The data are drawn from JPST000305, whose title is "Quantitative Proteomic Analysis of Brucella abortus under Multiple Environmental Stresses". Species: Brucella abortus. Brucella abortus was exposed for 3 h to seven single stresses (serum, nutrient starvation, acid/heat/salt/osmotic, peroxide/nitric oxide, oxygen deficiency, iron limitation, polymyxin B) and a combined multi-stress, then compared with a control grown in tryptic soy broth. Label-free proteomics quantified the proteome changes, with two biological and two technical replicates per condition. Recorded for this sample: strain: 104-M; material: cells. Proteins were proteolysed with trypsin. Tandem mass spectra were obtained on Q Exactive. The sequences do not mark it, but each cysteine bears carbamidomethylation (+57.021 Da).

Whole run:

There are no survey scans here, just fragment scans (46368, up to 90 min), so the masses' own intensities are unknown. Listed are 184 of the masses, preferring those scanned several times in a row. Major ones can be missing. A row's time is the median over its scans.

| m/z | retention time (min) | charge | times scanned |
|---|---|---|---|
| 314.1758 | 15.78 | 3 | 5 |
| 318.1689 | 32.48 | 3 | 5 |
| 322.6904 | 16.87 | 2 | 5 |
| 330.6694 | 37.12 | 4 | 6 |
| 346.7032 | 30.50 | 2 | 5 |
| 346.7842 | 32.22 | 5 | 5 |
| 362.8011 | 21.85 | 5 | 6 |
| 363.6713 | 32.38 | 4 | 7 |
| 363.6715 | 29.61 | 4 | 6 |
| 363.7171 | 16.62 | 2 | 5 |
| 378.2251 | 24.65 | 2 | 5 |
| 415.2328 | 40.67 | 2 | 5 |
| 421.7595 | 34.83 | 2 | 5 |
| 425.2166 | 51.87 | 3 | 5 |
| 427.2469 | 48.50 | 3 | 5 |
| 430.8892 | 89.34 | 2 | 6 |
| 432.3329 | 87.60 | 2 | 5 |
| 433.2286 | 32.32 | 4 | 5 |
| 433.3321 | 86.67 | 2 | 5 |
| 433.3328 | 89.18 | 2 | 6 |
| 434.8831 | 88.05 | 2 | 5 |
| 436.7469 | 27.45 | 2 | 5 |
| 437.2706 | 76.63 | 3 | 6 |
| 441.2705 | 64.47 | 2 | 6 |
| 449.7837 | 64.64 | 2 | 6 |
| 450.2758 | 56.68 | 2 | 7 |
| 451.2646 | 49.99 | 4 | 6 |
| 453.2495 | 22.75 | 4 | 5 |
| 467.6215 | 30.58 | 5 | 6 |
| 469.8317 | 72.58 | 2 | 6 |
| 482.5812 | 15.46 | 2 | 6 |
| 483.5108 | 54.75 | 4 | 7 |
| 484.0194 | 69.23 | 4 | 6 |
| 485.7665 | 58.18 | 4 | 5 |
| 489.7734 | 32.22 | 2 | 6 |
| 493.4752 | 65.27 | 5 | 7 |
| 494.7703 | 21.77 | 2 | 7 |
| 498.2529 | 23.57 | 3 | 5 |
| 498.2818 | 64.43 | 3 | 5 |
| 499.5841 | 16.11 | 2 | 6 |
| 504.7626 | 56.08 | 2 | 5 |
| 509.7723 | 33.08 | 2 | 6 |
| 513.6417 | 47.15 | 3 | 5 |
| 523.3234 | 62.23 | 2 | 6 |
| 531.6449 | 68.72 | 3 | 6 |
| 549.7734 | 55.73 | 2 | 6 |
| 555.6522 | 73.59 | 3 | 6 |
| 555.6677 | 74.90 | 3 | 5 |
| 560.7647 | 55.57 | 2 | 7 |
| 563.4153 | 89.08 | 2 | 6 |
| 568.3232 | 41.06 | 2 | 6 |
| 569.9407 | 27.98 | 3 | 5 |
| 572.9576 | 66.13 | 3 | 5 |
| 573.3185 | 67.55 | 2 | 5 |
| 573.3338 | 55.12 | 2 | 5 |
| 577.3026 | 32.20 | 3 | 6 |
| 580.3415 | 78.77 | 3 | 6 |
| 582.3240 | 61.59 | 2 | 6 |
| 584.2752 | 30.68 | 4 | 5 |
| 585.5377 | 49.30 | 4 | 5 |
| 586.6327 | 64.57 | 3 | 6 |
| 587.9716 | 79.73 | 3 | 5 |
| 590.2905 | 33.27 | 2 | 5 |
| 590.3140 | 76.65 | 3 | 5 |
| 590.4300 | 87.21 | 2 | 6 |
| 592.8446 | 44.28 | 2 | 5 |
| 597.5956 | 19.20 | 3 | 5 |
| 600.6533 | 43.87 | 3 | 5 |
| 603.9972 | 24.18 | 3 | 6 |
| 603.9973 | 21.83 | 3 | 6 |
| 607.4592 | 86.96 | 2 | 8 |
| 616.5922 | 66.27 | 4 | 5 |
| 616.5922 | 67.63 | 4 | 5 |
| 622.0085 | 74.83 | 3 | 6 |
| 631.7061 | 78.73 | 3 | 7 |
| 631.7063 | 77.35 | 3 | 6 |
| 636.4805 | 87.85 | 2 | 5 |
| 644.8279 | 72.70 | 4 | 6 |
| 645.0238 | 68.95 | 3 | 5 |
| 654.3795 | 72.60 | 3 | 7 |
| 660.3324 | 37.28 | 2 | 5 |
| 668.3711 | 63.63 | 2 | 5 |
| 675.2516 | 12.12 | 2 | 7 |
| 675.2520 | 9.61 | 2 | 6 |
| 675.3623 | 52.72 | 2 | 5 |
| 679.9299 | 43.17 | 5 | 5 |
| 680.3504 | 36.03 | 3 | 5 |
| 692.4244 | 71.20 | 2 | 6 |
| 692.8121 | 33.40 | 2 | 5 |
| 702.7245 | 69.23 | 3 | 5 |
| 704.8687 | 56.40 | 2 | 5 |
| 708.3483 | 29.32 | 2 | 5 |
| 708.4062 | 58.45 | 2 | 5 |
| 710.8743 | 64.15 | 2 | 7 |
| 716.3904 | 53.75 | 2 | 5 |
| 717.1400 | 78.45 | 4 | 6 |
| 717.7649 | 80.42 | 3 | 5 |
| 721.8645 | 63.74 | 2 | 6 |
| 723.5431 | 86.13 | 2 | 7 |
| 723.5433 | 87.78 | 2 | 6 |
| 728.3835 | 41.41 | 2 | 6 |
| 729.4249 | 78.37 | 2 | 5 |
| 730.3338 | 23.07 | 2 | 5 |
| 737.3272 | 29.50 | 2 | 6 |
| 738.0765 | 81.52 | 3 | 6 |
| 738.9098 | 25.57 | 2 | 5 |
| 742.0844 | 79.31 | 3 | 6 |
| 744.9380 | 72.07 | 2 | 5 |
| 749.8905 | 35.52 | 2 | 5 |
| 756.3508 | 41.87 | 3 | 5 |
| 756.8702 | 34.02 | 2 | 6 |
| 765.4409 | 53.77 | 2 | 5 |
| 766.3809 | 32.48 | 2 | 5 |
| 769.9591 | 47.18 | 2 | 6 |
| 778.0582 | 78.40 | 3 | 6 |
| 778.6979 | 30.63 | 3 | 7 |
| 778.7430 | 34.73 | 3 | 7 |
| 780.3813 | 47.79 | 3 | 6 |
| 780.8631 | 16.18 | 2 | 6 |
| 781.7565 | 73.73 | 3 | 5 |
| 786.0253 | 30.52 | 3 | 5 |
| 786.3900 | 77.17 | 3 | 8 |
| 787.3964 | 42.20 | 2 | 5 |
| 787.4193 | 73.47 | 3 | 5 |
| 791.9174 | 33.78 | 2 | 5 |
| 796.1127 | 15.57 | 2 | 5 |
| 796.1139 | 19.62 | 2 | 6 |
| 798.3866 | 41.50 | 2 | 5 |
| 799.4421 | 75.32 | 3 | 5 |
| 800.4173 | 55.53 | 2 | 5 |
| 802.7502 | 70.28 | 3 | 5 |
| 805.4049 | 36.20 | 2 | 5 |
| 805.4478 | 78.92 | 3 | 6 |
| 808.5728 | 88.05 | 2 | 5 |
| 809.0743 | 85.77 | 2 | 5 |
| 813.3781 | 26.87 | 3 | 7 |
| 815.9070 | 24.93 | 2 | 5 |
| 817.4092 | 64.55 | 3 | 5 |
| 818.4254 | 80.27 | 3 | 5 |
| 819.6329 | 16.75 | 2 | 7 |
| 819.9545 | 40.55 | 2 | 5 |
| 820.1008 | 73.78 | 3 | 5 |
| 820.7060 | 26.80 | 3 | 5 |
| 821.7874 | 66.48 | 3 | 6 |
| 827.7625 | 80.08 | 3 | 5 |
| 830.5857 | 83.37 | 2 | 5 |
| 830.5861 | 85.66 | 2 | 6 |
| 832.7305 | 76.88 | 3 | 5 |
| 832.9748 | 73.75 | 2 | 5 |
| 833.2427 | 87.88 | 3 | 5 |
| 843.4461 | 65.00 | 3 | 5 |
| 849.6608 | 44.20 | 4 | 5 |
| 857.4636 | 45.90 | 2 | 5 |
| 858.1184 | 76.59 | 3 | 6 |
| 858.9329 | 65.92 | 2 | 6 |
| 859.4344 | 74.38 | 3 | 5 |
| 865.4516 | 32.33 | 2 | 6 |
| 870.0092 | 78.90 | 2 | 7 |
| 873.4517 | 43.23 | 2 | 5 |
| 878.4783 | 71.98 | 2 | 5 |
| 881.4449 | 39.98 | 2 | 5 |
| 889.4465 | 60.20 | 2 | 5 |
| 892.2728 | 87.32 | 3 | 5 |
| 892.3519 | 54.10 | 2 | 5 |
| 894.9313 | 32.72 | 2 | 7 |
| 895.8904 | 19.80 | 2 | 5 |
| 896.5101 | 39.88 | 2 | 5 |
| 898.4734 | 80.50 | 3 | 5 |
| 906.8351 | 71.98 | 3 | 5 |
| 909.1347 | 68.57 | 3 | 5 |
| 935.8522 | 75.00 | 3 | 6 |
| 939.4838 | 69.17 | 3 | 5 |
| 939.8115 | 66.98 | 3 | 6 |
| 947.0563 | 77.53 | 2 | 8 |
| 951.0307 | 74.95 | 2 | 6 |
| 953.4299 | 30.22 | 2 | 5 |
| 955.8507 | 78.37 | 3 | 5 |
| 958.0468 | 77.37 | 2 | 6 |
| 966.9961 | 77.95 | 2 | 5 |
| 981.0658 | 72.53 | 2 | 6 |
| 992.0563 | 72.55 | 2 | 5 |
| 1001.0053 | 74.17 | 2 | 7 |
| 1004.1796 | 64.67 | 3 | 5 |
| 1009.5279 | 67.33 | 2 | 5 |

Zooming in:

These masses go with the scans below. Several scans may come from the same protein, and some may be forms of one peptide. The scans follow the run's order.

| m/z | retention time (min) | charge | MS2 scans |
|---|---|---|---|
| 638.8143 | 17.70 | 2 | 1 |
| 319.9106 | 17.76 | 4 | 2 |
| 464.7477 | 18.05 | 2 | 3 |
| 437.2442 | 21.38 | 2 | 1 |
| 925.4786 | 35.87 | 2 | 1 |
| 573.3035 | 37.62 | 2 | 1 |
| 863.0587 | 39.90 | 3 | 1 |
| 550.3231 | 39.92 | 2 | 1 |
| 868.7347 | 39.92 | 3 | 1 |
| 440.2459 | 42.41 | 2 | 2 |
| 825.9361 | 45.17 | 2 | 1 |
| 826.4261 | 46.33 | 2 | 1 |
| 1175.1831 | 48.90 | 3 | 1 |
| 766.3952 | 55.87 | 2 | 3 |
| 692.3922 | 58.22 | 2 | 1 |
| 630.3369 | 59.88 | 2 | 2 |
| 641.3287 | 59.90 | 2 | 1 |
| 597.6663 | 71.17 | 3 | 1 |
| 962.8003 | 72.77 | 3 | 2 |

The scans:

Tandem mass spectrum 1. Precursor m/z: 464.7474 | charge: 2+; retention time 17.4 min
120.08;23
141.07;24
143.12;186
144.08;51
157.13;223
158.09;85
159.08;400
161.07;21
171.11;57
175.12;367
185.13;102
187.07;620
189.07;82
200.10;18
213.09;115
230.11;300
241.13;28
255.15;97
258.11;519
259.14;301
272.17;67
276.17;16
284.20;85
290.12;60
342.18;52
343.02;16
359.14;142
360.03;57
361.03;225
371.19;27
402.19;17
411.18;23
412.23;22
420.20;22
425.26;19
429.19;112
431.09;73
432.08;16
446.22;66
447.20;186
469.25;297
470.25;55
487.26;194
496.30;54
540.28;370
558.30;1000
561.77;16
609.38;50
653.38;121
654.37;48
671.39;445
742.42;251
Ions assigned: {"y1 +R": 175.12, "y2 +P": 272.17, "y4 +QS": 487.26, "y5 +A": 558.30, "y6 +I": 671.39, "y7 +A": 742.42, "b2 +DA": 187.07, "b3 +A": 258.11, "b4 +I": 371.19, "y1-NH3": 158.09, "y2-NH3": 255.15, "y3-NH3": 342.18, "y4-H2O": 469.25, "y6-H2O": 653.38, "a2": 159.08, "a3": 230.11, "int(AI)": 185.13, "int(AQ)": 200.10}
Interpretation: DAAIAQSPR
Estimated probability: 99%
From: Membrane protein insertase YidC (yidC, Q576U0)

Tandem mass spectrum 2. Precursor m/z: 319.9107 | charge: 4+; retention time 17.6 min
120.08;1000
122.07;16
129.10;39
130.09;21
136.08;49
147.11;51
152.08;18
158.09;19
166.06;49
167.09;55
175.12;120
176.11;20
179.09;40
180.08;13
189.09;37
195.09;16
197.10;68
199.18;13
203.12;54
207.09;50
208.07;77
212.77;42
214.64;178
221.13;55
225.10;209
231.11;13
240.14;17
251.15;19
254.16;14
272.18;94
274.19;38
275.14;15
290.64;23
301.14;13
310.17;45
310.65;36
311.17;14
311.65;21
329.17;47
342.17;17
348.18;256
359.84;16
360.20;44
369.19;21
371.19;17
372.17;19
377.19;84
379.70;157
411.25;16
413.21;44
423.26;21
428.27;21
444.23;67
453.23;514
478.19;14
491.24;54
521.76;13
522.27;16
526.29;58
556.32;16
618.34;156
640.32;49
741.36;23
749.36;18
Ions assigned: {"y1 +R": 175.12, "y2 +P": 272.18, "y3 +R": 428.27, "y3^2": 214.64, "y5^2 +ND": 329.17, "y6^2 +T": 379.70, "y7^2 +F": 453.23, "y8^2 +H": 521.76, "y8^3": 348.18, "y9^3 +S": 377.19, "b3 +FSH": 372.17, "b5^2 +FT": 310.65, "y1-NH3": 158.09, "y2-H2O": 254.16, "y3-NH3": 411.25, "y5-NH3": 640.32, "y6-NH3": 741.36, "y7-H2O^2": 444.23, "int(SH-CO)": 197.10, "int(SH)": 225.10, "int(DRP)": 369.19, "int(FTND)": 478.19, "immonium F": 120.08}
Interpretation: FSHFTNDRPR
Estimated probability: 99%
From: Membrane protein insertase YidC (yidC, Q576U0)

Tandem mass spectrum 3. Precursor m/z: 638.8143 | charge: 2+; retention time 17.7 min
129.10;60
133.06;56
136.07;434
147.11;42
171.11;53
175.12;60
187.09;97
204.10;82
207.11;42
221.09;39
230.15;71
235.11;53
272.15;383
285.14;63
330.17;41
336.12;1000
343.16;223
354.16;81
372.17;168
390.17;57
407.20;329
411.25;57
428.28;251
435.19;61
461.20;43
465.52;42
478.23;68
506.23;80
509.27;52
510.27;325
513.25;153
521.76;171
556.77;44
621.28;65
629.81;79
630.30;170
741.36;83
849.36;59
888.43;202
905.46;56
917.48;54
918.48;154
Same neutral mass as scan 2, at another charge and at about the same time. The peaks in common include scan 2's b3, y1, y3 and y8^2.
Ions assigned: {"y1 +R": 175.12, "y3 +RP": 428.28, "y7": 905.46, "y8^2 +H": 521.76, "b2 +FS": 235.11, "b3 +H": 372.17, "b7": 849.36, "y3-NH3": 411.25, "y6-NH3": 741.36, "y7-NH3": 888.43, "y8-NH3^2": 513.25, "y9-NH3^2": 556.77, "b3-H2O": 354.16, "a2": 207.11, "precursor-H2O^2": 629.81, "precursor-NH3^2": 630.30}
Interpretation: FSHFTNDRPR
Estimated probability: 90%
From: Membrane protein insertase YidC (yidC, Q576U0)

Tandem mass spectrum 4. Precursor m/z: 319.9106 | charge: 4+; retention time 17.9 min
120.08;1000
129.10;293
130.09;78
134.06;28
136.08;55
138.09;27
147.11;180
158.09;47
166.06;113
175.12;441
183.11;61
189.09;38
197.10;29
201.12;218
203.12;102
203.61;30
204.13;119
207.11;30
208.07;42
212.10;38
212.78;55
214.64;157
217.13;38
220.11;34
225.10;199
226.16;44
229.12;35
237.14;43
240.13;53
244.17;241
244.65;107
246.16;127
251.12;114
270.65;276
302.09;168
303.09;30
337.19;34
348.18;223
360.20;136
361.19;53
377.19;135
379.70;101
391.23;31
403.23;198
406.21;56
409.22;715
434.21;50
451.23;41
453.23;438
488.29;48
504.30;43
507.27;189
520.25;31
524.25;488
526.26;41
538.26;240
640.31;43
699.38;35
Same precursor as scan 2 and at about the same time. Recurring here: scan 2's y1, y3^2, y6^2, y7^2, y8^3 and y9^3.
Ions assigned: {"y1 +R": 175.12, "y3^2 +RP": 214.64, "y6^2 +TND": 379.70, "y7^2 +F": 453.23, "y8^3 +H": 348.18, "y9^3 +S": 377.19, "y1-NH3": 158.09, "y5-NH3": 640.31, "a2": 207.11, "immonium F": 120.08}
Interpretation: FSHFTNDRPR
Estimated probability: 98%
From: Membrane protein insertase YidC (yidC, Q576U0)

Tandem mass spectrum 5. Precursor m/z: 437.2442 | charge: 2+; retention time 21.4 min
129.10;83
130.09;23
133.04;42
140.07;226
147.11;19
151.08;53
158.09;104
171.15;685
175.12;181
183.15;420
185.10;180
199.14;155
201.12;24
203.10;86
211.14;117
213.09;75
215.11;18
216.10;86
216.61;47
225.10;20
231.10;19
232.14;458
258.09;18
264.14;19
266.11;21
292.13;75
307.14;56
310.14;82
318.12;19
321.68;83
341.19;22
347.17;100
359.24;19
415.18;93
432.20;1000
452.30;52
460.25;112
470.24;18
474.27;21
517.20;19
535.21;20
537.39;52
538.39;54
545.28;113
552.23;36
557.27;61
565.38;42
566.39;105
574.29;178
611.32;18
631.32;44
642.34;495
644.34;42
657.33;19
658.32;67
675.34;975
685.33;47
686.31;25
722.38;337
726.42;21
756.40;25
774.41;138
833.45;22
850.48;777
Ions assigned: {"y1 +R": 175.12, "y2 +G": 232.14, "y3 +D": 347.17, "y4 +L": 460.25, "y5 +N": 574.29, "y6 +T": 675.34, "y7 +V": 774.41, "b2 +VV": 199.14, "b6": 642.34, "y2-NH3": 215.11, "y5-NH3": 557.27, "y6-H2O": 657.33, "y6-NH3": 658.32, "y7-H2O": 756.40, "a2": 171.15, "int(VT)": 201.12, "int(TN)": 216.10}
Interpretation: VVTNLDGR
Estimated probability: 99%
From: 5-hydroxyisourate hydrolase (BruAb1_0530, Q57EL5)

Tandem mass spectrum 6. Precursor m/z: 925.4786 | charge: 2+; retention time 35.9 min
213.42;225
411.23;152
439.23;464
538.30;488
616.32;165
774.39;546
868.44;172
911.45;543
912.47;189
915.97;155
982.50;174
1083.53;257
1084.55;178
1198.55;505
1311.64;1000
Ions assigned: {"y6": 616.32, "y8 +GT": 774.39, "y9 +H": 911.45, "y11 +TA": 1083.53, "y12 +D": 1198.55, "y13 +L": 1311.64, "y17^2": 868.44, "b4": 439.23, "b5 +V": 538.30, "a4": 411.23, "precursor-H2O^2": 915.97}
Interpretation: LSTHVLDTAHGTPAAAMR with an M+1 precursor
Estimated probability: 99%
From: 5-hydroxyisourate hydrolase (BruAb1_0530, Q57EL5)

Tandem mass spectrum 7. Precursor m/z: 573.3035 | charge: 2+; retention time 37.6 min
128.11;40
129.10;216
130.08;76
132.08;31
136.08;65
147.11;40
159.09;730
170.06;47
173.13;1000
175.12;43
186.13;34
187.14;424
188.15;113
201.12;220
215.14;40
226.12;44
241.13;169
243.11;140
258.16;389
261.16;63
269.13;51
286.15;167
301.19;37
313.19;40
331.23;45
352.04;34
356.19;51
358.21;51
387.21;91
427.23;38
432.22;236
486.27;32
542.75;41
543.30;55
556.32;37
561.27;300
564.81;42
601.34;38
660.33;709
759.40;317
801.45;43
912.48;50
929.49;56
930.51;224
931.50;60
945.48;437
Ions assigned: {"y1 +K": 147.11, "y2 +N": 261.16, "y4 +GN": 432.22, "y5 +E": 561.27, "y6 +V": 660.33, "y7 +V": 759.40, "y8 +W": 945.48, "b2 +TV": 201.12, "b3 +W": 387.21, "b4 +V": 486.27, "y1-H2O": 129.10, "a2": 173.13, "int(VW-CO)": 258.16, "int(VW)": 286.15, "immonium W": 159.09}
Interpretation: TVWVVEGNNK
Estimated probability: 99%
From: Membrane protein insertase YidC (yidC, Q576U0)

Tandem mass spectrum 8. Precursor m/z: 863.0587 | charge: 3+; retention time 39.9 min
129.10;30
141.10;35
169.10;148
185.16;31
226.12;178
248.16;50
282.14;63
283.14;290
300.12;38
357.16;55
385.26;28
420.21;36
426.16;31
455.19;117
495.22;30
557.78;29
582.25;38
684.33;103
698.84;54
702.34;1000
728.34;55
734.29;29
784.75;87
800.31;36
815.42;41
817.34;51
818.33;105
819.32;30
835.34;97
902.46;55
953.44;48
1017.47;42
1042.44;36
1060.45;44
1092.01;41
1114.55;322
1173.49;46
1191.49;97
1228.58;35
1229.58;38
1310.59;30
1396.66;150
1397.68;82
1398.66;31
Ions assigned: {"y2 +TK": 248.16, "y4 +GD": 420.21, "y7 +PGQ": 702.34, "y8 +I": 815.42, "y9 +S": 902.46, "y10 +D": 1017.47, "y11 +P": 1114.55, "y11^2": 557.78, "y12 +N": 1228.58, "y14 +PA": 1396.66, "y14^2": 698.84, "b8": 734.29, "b9 +T": 835.34, "b11 +PQ": 1060.45, "b12 +M": 1191.49, "y1-H2O": 129.10, "y7-H2O": 684.33, "b9-H2O": 817.34, "b9-NH3": 818.33, "b11-H2O": 1042.44, "b12-H2O": 1173.49, "int(PA-CO)": 141.10, "int(PA)": 169.10, "int(PQ)": 226.12, "int(PAN)": 283.14, "int(PDS)": 300.12, "int(PQM)": 357.16, "int(PGQGD)": 455.19, "int(PANPD)": 495.22, "int(PANPDS)": 582.25, "y12 isotope": 1229.58}
Interpretation: QASSSTGDTPQMPANPDSIPGQGDTK
Estimated probability: 90%
From: Membrane protein insertase YidC (yidC, Q576U0)

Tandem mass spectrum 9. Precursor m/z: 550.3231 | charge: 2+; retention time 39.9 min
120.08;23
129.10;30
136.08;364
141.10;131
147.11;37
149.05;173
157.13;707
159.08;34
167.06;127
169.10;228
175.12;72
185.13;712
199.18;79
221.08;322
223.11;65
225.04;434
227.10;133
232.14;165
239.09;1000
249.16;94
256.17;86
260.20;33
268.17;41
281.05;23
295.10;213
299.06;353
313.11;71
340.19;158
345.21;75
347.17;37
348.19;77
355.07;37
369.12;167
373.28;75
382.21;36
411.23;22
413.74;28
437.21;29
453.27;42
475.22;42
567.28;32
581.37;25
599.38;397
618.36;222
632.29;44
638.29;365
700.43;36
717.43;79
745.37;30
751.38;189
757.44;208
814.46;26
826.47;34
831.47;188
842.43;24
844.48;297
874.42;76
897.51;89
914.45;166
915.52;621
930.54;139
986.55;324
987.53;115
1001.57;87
Ions assigned: {"y1 +K": 147.11, "y2 +L": 260.20, "y3 +L": 373.28, "y5 +PE": 599.38, "y6 +T": 700.43, "y7 +G": 757.44, "y8 +S": 844.48, "y9 +A": 915.52, "y10 +A": 986.55, "b2 +IA": 185.13, "b3 +A": 256.17, "y1-H2O": 129.10, "y5-H2O": 581.37, "y8-H2O": 826.47, "y8-H2O^2": 413.74, "y9-H2O": 897.51, "b5-H2O": 382.21, "a2": 157.13, "int(PEL)": 340.19, "int(PELL)": 453.27}
Interpretation: IAASGTPELLK
Estimated probability: 99%
From: 5-hydroxyisourate hydrolase (BruAb1_0530, Q57EL5)

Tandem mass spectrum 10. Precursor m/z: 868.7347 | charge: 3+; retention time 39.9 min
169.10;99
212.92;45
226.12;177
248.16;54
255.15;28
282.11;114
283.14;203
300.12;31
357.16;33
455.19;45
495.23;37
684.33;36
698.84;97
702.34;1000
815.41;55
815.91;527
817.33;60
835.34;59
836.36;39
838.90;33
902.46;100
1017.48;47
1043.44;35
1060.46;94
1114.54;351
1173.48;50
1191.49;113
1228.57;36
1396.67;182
Ions assigned: {"y2 +TK": 248.16, "y7": 702.34, "y8 +I": 815.41, "y9 +S": 902.46, "y10 +D": 1017.48, "y11 +P": 1114.54, "y12 +N": 1228.57, "y14 +PA": 1396.67, "y14^2": 698.84, "b9": 835.34, "b11 +PQ": 1060.46, "y7-H2O": 684.33, "b9-H2O": 817.33, "b11-NH3": 1043.44, "int(PA)": 169.10, "int(PQ)": 226.12, "int(PDS-H2O)": 282.11, "int(PDS)": 300.12, "int(PGQGD)": 455.19}
Interpretation: QASSSTGDTPQM(ox)PANPDSIPGQGDTK with an M+1 precursor
Estimated probability: 90%
From: Membrane protein insertase YidC (yidC, Q576U0)

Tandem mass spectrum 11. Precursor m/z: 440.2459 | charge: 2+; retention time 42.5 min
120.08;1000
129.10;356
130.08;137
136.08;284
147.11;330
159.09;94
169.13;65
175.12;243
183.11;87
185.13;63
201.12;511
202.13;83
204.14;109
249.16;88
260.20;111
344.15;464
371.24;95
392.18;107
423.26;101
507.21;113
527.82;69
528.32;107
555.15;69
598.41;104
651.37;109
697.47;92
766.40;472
Ions assigned: {"y1 +K": 147.11, "y2 +L": 260.20, "y3 +Y": 423.26, "y5 +DL": 651.37, "y6 +D": 766.40, "b3 +LDD": 344.15, "y1-H2O": 129.10, "a2": 201.12, "int(DLY)": 392.18, "immonium Y": 136.08, "a2 isotope": 202.13}
Interpretation: LDDLYLK
Estimated probability: 99%
From: Membrane protein insertase YidC (yidC, Q576U0)

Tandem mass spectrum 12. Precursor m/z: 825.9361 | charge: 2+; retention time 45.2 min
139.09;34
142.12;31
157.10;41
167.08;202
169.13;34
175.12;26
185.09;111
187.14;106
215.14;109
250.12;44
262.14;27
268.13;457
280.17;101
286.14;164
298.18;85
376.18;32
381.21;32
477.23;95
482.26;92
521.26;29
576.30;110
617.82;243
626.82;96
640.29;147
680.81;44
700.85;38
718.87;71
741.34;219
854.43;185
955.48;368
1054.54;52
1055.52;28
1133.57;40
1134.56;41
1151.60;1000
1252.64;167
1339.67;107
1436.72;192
Ions assigned: {"y2 +DK": 262.14, "y3 +N": 376.18, "y4 +T": 477.23, "y5 +Y": 640.29, "y6 +T": 741.34, "y7 +L": 854.43, "y8 +T": 955.48, "y9 +V": 1054.54, "y10 +P": 1151.60, "y10^2": 576.30, "y11 +T": 1252.64, "y11^2": 626.82, "y12 +S": 1339.67, "y13 +P": 1436.72, "y13^2": 718.87, "b2 +LT": 215.14, "y10-H2O": 1133.57, "y10-NH3": 1134.56, "y11-H2O^2": 617.82, "b4-H2O": 381.21, "b5-H2O": 482.26, "a2": 187.14, "int(PS-CO)": 157.10, "int(PS-H2O)": 167.08, "int(PS)": 185.09, "int(TPS-H2O)": 268.13, "int(TPV-H2O)": 280.17, "int(TPS)": 286.14, "int(TPV)": 298.18}
Interpretation: LTPSTPVTLTYTNDK
Estimated probability: 99%
From: Membrane protein insertase YidC (yidC, Q576U0)

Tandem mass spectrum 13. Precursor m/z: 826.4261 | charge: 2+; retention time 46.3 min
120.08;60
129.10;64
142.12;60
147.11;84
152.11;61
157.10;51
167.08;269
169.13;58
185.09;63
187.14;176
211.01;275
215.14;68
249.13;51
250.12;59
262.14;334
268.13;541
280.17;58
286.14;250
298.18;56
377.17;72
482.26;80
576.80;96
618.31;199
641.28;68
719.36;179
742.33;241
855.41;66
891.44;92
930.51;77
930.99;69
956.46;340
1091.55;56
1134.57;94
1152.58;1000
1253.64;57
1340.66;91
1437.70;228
Against scan 12, this peptide measures about 0.98 Da heavier. The peaks in common include scan 12's b2 and y2. Shifted by that mass: scan 12's y3 to 377.17, y5 to 641.28, y6 to 742.33, y7 to 855.41, y8 to 956.46.
Ions assigned: {"y1 +K": 147.11, "y2 +D": 262.14, "y3 +N(deam)": 377.17, "y5 +YT": 641.28, "y6 +T": 742.33, "y7 +L": 855.41, "y8 +T": 956.46, "y10 +PV": 1152.58, "y10^2": 576.80, "y11 +T": 1253.64, "y12 +S": 1340.66, "y13 +P": 1437.70, "y13^2": 719.36, "b2 +LT": 215.14, "y1-H2O": 129.10, "y10-H2O": 1134.57, "y11-H2O^2": 618.31, "b5-H2O": 482.26, "a2": 187.14, "int(PS-CO)": 157.10, "int(PS-H2O)": 167.08, "int(PS)": 185.09, "int(TPS-H2O)": 268.13, "int(TPV-H2O)": 280.17, "int(TPS)": 286.14, "int(TPV)": 298.18}
Interpretation: LTPSTPVTLTYTN(deam)DK
Estimated probability: 99%
From: Membrane protein insertase YidC (yidC, Q576U0)

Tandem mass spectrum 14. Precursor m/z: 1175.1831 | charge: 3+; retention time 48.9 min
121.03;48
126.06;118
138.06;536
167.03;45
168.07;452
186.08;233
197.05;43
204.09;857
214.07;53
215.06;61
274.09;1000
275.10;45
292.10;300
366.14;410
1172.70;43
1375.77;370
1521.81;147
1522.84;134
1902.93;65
Ions assigned: none
Interpretation: none found

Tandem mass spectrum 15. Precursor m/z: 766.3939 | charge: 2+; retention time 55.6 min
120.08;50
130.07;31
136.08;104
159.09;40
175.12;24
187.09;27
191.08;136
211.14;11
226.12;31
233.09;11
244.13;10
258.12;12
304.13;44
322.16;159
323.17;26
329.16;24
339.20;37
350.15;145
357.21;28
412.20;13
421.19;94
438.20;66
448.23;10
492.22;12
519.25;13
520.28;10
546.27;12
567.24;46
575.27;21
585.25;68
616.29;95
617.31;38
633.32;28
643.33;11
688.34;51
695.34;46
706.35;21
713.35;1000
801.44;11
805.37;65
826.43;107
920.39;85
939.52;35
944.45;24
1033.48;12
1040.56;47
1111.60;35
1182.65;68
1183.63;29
Ions assigned: {"y5": 616.29, "y6 +P": 713.35, "y7 +I": 826.43, "y8 +L": 939.52, "y9 +T": 1040.56, "y10 +A": 1111.60, "y11 +A": 1182.65, "b2 +YW": 350.15, "b3 +A": 421.19, "b6 +ATL": 706.35, "y6-H2O": 695.34, "b5-H2O": 575.27, "b6-H2O": 688.34, "b7-H2O": 801.44, "a2": 322.16, "int(IP)": 211.14, "int(PQ)": 226.12, "int(AAT)": 244.13, "int(WA)": 258.12, "int(PPQ)": 323.17, "int(WAA)": 329.16, "int(AATL)": 357.21, "int(PPQD)": 438.20, "int(PPQDE)": 567.24, "immonium Y": 136.08, "immonium W": 159.09}
Interpretation: YWAATLIPPQDEK
Estimated probability: 99%
From: Membrane protein insertase YidC (yidC, Q576U0)

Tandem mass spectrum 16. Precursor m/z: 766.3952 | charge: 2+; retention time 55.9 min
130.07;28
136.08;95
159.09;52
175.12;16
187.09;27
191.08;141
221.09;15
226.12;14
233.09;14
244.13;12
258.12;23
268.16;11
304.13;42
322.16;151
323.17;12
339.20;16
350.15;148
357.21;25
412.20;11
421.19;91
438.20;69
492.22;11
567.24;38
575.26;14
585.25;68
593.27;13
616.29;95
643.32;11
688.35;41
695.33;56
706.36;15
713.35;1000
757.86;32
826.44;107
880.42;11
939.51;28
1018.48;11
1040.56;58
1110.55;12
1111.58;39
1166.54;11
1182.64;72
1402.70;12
Same precursor as scan 15 and at about the same time. Recurring here: that scan's b6, y5, y6, y7, y8, y9, y10 and y11.
Ions assigned: {"y5": 616.29, "y6 +P": 713.35, "y7 +I": 826.44, "y8 +L": 939.51, "y9 +T": 1040.56, "y10 +A": 1111.58, "y11 +A": 1182.64, "b2 +YW": 350.15, "b3 +A": 421.19, "b4 +A": 492.22, "b5 +T": 593.27, "b6 +L": 706.36, "y6-H2O": 695.33, "b5-H2O": 575.26, "b6-H2O": 688.35, "a2": 322.16, "int(PQ)": 226.12, "int(AAT)": 244.13, "int(WA)": 258.12, "int(AATL)": 357.21, "int(PPQD)": 438.20, "int(PPQDE)": 567.24, "immonium Y": 136.08, "immonium W": 159.09}
Interpretation: YWAATLIPPQDEK
Estimated probability: 99%
From: Membrane protein insertase YidC (yidC, Q576U0)

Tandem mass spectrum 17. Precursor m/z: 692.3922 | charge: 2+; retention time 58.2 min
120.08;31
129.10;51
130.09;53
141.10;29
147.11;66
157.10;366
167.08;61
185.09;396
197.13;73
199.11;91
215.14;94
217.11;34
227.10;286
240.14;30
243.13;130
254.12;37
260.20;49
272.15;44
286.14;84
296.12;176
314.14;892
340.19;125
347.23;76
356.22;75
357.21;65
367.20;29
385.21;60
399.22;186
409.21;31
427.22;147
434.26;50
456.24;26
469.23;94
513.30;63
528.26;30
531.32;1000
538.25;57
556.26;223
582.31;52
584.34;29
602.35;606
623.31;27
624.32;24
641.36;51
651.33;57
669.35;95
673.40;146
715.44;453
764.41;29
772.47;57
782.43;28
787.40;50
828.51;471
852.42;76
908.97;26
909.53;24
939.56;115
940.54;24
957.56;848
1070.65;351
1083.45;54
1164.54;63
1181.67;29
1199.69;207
Ions assigned: {"y1 +K": 147.11, "y2 +L": 260.20, "y3 +S": 347.23, "y4 +S": 434.26, "y5 +P": 531.32, "y6 +A": 602.35, "y7 +L": 715.44, "y8 +L": 828.51, "y9 +E": 957.56, "y10 +I": 1070.65, "y11 +E": 1199.69, "b2 +SP": 185.09, "b3 +E": 314.14, "b4 +I": 427.22, "b5 +E": 556.26, "b6 +L": 669.35, "b7 +L": 782.43, "y1-H2O": 129.10, "y1-NH3": 130.09, "y5-H2O": 513.30, "y6-H2O": 584.34, "y9-H2O": 939.56, "y9-NH3": 940.54, "b2-H2O": 167.08, "b3-H2O": 296.12, "b4-H2O": 409.21, "b5-H2O": 538.25, "a2": 157.10, "a3": 286.14, "a4": 399.22, "a5": 528.26, "a6": 641.36, "int(PE-CO)": 199.11, "int(EI-CO)": 215.14, "int(PE)": 227.10, "int(EI)": 243.13, "int(PEI)": 340.19, "int(IEL)": 356.22, "int(PSSL)": 385.21, "int(PEIE)": 469.23, "int(PEIEL)": 582.31}
Interpretation: SPEIELLAPSSLK
Estimated probability: 99%
From: Membrane protein insertase YidC (yidC, Q576U0)

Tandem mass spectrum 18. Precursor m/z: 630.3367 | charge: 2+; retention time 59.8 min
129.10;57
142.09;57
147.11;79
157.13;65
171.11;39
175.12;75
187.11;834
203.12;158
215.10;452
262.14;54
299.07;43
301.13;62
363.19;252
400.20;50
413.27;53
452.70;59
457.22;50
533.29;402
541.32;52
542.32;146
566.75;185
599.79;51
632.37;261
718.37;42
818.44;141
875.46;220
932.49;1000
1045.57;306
Ions assigned: {"y1 +K": 147.11, "y2 +D": 262.14, "y3 +T": 363.19, "y5 +GI": 533.29, "y6 +V": 632.37, "y7 +W": 818.44, "y8 +G": 875.46, "y9 +G": 932.49, "y10 +I": 1045.57, "b2 +DV": 215.10, "y1-H2O": 129.10, "a2": 187.11, "int(IG)": 171.11, "int(GGW)": 301.13, "int(GGWV)": 400.20}
Interpretation: DVIGGWVGITDK
Estimated probability: 99%
From: Membrane protein insertase YidC (yidC, Q576U0)

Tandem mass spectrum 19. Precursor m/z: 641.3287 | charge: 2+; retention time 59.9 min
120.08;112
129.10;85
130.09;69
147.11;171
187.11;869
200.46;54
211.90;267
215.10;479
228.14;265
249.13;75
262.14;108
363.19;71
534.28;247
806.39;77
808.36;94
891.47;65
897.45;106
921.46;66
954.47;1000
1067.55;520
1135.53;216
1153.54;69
Ions assigned: none
Interpretation: no peptide assigned

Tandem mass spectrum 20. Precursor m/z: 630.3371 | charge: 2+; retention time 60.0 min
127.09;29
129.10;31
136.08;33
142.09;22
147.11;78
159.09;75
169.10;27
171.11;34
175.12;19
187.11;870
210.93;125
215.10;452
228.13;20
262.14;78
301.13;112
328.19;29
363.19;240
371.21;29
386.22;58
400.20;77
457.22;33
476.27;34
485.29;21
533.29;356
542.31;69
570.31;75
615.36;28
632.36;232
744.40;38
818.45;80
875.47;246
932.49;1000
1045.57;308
Same precursor as scan 18 and at about the same time. The peaks in common include scan 18's y2, y3, y5, y6, y7, y8, y9 and y10.
Ions assigned: {"y1 +K": 147.11, "y2 +D": 262.14, "y3 +T": 363.19, "y4 +I": 476.27, "y5 +G": 533.29, "y6 +V": 632.36, "y7 +W": 818.45, "y8 +G": 875.47, "y9 +G": 932.49, "y10 +I": 1045.57, "b2 +DV": 215.10, "b3 +I": 328.19, "y1-H2O": 129.10, "a2": 187.11, "int(IG)": 171.11, "int(IGG)": 228.13, "int(GGW)": 301.13, "int(GGWV)": 400.20, "immonium W": 159.09}
Interpretation: DVIGGWVGITDK
Estimated probability: 99%
From: Membrane protein insertase YidC (yidC, Q576U0)

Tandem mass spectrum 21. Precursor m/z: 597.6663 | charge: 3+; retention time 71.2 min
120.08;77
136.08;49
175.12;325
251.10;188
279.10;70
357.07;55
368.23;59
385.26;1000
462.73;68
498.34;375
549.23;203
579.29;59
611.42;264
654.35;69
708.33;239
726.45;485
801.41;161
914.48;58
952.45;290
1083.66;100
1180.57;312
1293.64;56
Ions assigned: {"y1 +R": 175.12, "y3 +PI": 385.26, "y4 +I": 498.34, "y5 +L": 611.42, "y6 +D": 726.45, "y9 +PFL": 1083.66, "b6": 579.29, "b7 +E": 708.33, "b9 +PF": 952.45, "b11 +LD": 1180.57, "b12 +L": 1293.64, "y3-NH3": 368.23, "immonium F": 120.08}
Interpretation: GAELAHEPFLDLIPIR
Estimated probability: 99%
From: 5-hydroxyisourate hydrolase (BruAb1_0530, Q57EL5)

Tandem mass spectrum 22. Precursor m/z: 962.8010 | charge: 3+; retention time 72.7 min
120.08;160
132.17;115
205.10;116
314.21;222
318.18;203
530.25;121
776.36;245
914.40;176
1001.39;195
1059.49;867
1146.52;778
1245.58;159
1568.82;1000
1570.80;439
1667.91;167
Ions assigned: {"y6": 776.36, "y8 +PW": 1059.49, "y8^2": 530.25, "y9 +S": 1146.52, "y10 +V": 1245.58, "y13 +PLL": 1568.82, "y14 +V": 1667.91, "b2 +FG": 205.10, "b3 +I": 318.18, "immonium F": 120.08}
Interpretation: FGIADEDGNYHVPLLVSPWSYSTYR
Estimated probability: 90%
From: 5-hydroxyisourate hydrolase (BruAb1_0530, Q57EL5)

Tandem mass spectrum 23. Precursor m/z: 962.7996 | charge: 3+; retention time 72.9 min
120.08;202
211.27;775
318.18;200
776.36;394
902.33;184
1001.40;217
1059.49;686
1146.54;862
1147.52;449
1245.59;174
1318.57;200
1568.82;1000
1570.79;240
The same precursor as scan 22 and at about the same time. The peaks in common include that scan's b3, y6, y8, y9, y10 and y13.
Ions assigned: {"y6": 776.36, "y8 +PW": 1059.49, "y9 +S": 1146.54, "y10 +V": 1245.59, "y13 +PLL": 1568.82, "b3 +FGI": 318.18, "b12": 1318.57, "immonium F": 120.08}
Interpretation: FGIADEDGNYHVPLLVSPWSYSTYR
Estimated probability: 90%
From: 5-hydroxyisourate hydrolase (BruAb1_0530, Q57EL5)

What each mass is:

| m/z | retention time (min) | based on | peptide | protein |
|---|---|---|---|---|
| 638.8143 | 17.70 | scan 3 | FSHFTNDRPR | yidC |
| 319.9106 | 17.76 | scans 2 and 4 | FSHFTNDRPR | yidC |
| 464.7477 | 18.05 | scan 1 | DAAIAQSPR | yidC |
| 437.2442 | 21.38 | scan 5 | VVTNLDGR | 5-hydroxyisourate hydrolase (Q57EL5) |
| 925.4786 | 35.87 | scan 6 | LSTHVLDTAHGTPAAAMR with an M+1 precursor | 5-hydroxyisourate hydrolase (Q57EL5) |
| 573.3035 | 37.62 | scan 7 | TVWVVEGNNK | yidC |
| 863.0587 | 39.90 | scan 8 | QASSSTGDTPQMPANPDSIPGQGDTK | yidC |
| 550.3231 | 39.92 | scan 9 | IAASGTPELLK | 5-hydroxyisourate hydrolase (Q57EL5) |
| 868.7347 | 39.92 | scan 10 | QASSSTGDTPQM(ox)PANPDSIPGQGDTK with an M+1 precursor | yidC |
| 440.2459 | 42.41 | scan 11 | LDDLYLK | yidC |
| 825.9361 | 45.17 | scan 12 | LTPSTPVTLTYTNDK | yidC |
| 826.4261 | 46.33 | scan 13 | LTPSTPVTLTYTN(deam)DK | yidC |
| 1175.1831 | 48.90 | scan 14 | unknown | - |
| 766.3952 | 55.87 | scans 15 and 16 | YWAATLIPPQDEK | yidC |
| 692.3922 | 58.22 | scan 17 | SPEIELLAPSSLK | yidC |
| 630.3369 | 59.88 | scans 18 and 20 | DVIGGWVGITDK | yidC |
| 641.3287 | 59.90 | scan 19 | unknown | - |
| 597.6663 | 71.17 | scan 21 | GAELAHEPFLDLIPIR | 5-hydroxyisourate hydrolase (Q57EL5) |
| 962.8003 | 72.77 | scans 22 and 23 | FGIADEDGNYHVPLLVSPWSYSTYR | 5-hydroxyisourate hydrolase (Q57EL5) |

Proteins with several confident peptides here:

- Scans 1, 2, 3, 4, 7, 8, 10, 11, 12, 13, 15, 16, 17, 18 and 20: 9 peptides of Membrane protein insertase YidC (yidC, Q576U0). These scans cover residues 54-79, 88-96, 115-121, 131-143, 166-190, 274-298 and 303-312 of its 610 residues.
- Scans 5, 6, 9, 21, 22 and 23: 5 peptides of 5-hydroxyisourate hydrolase (BruAb1_0530, Q57EL5). These scans cover residues 4-21, 27-37, 39-46 and 76-116 of its 118 residues.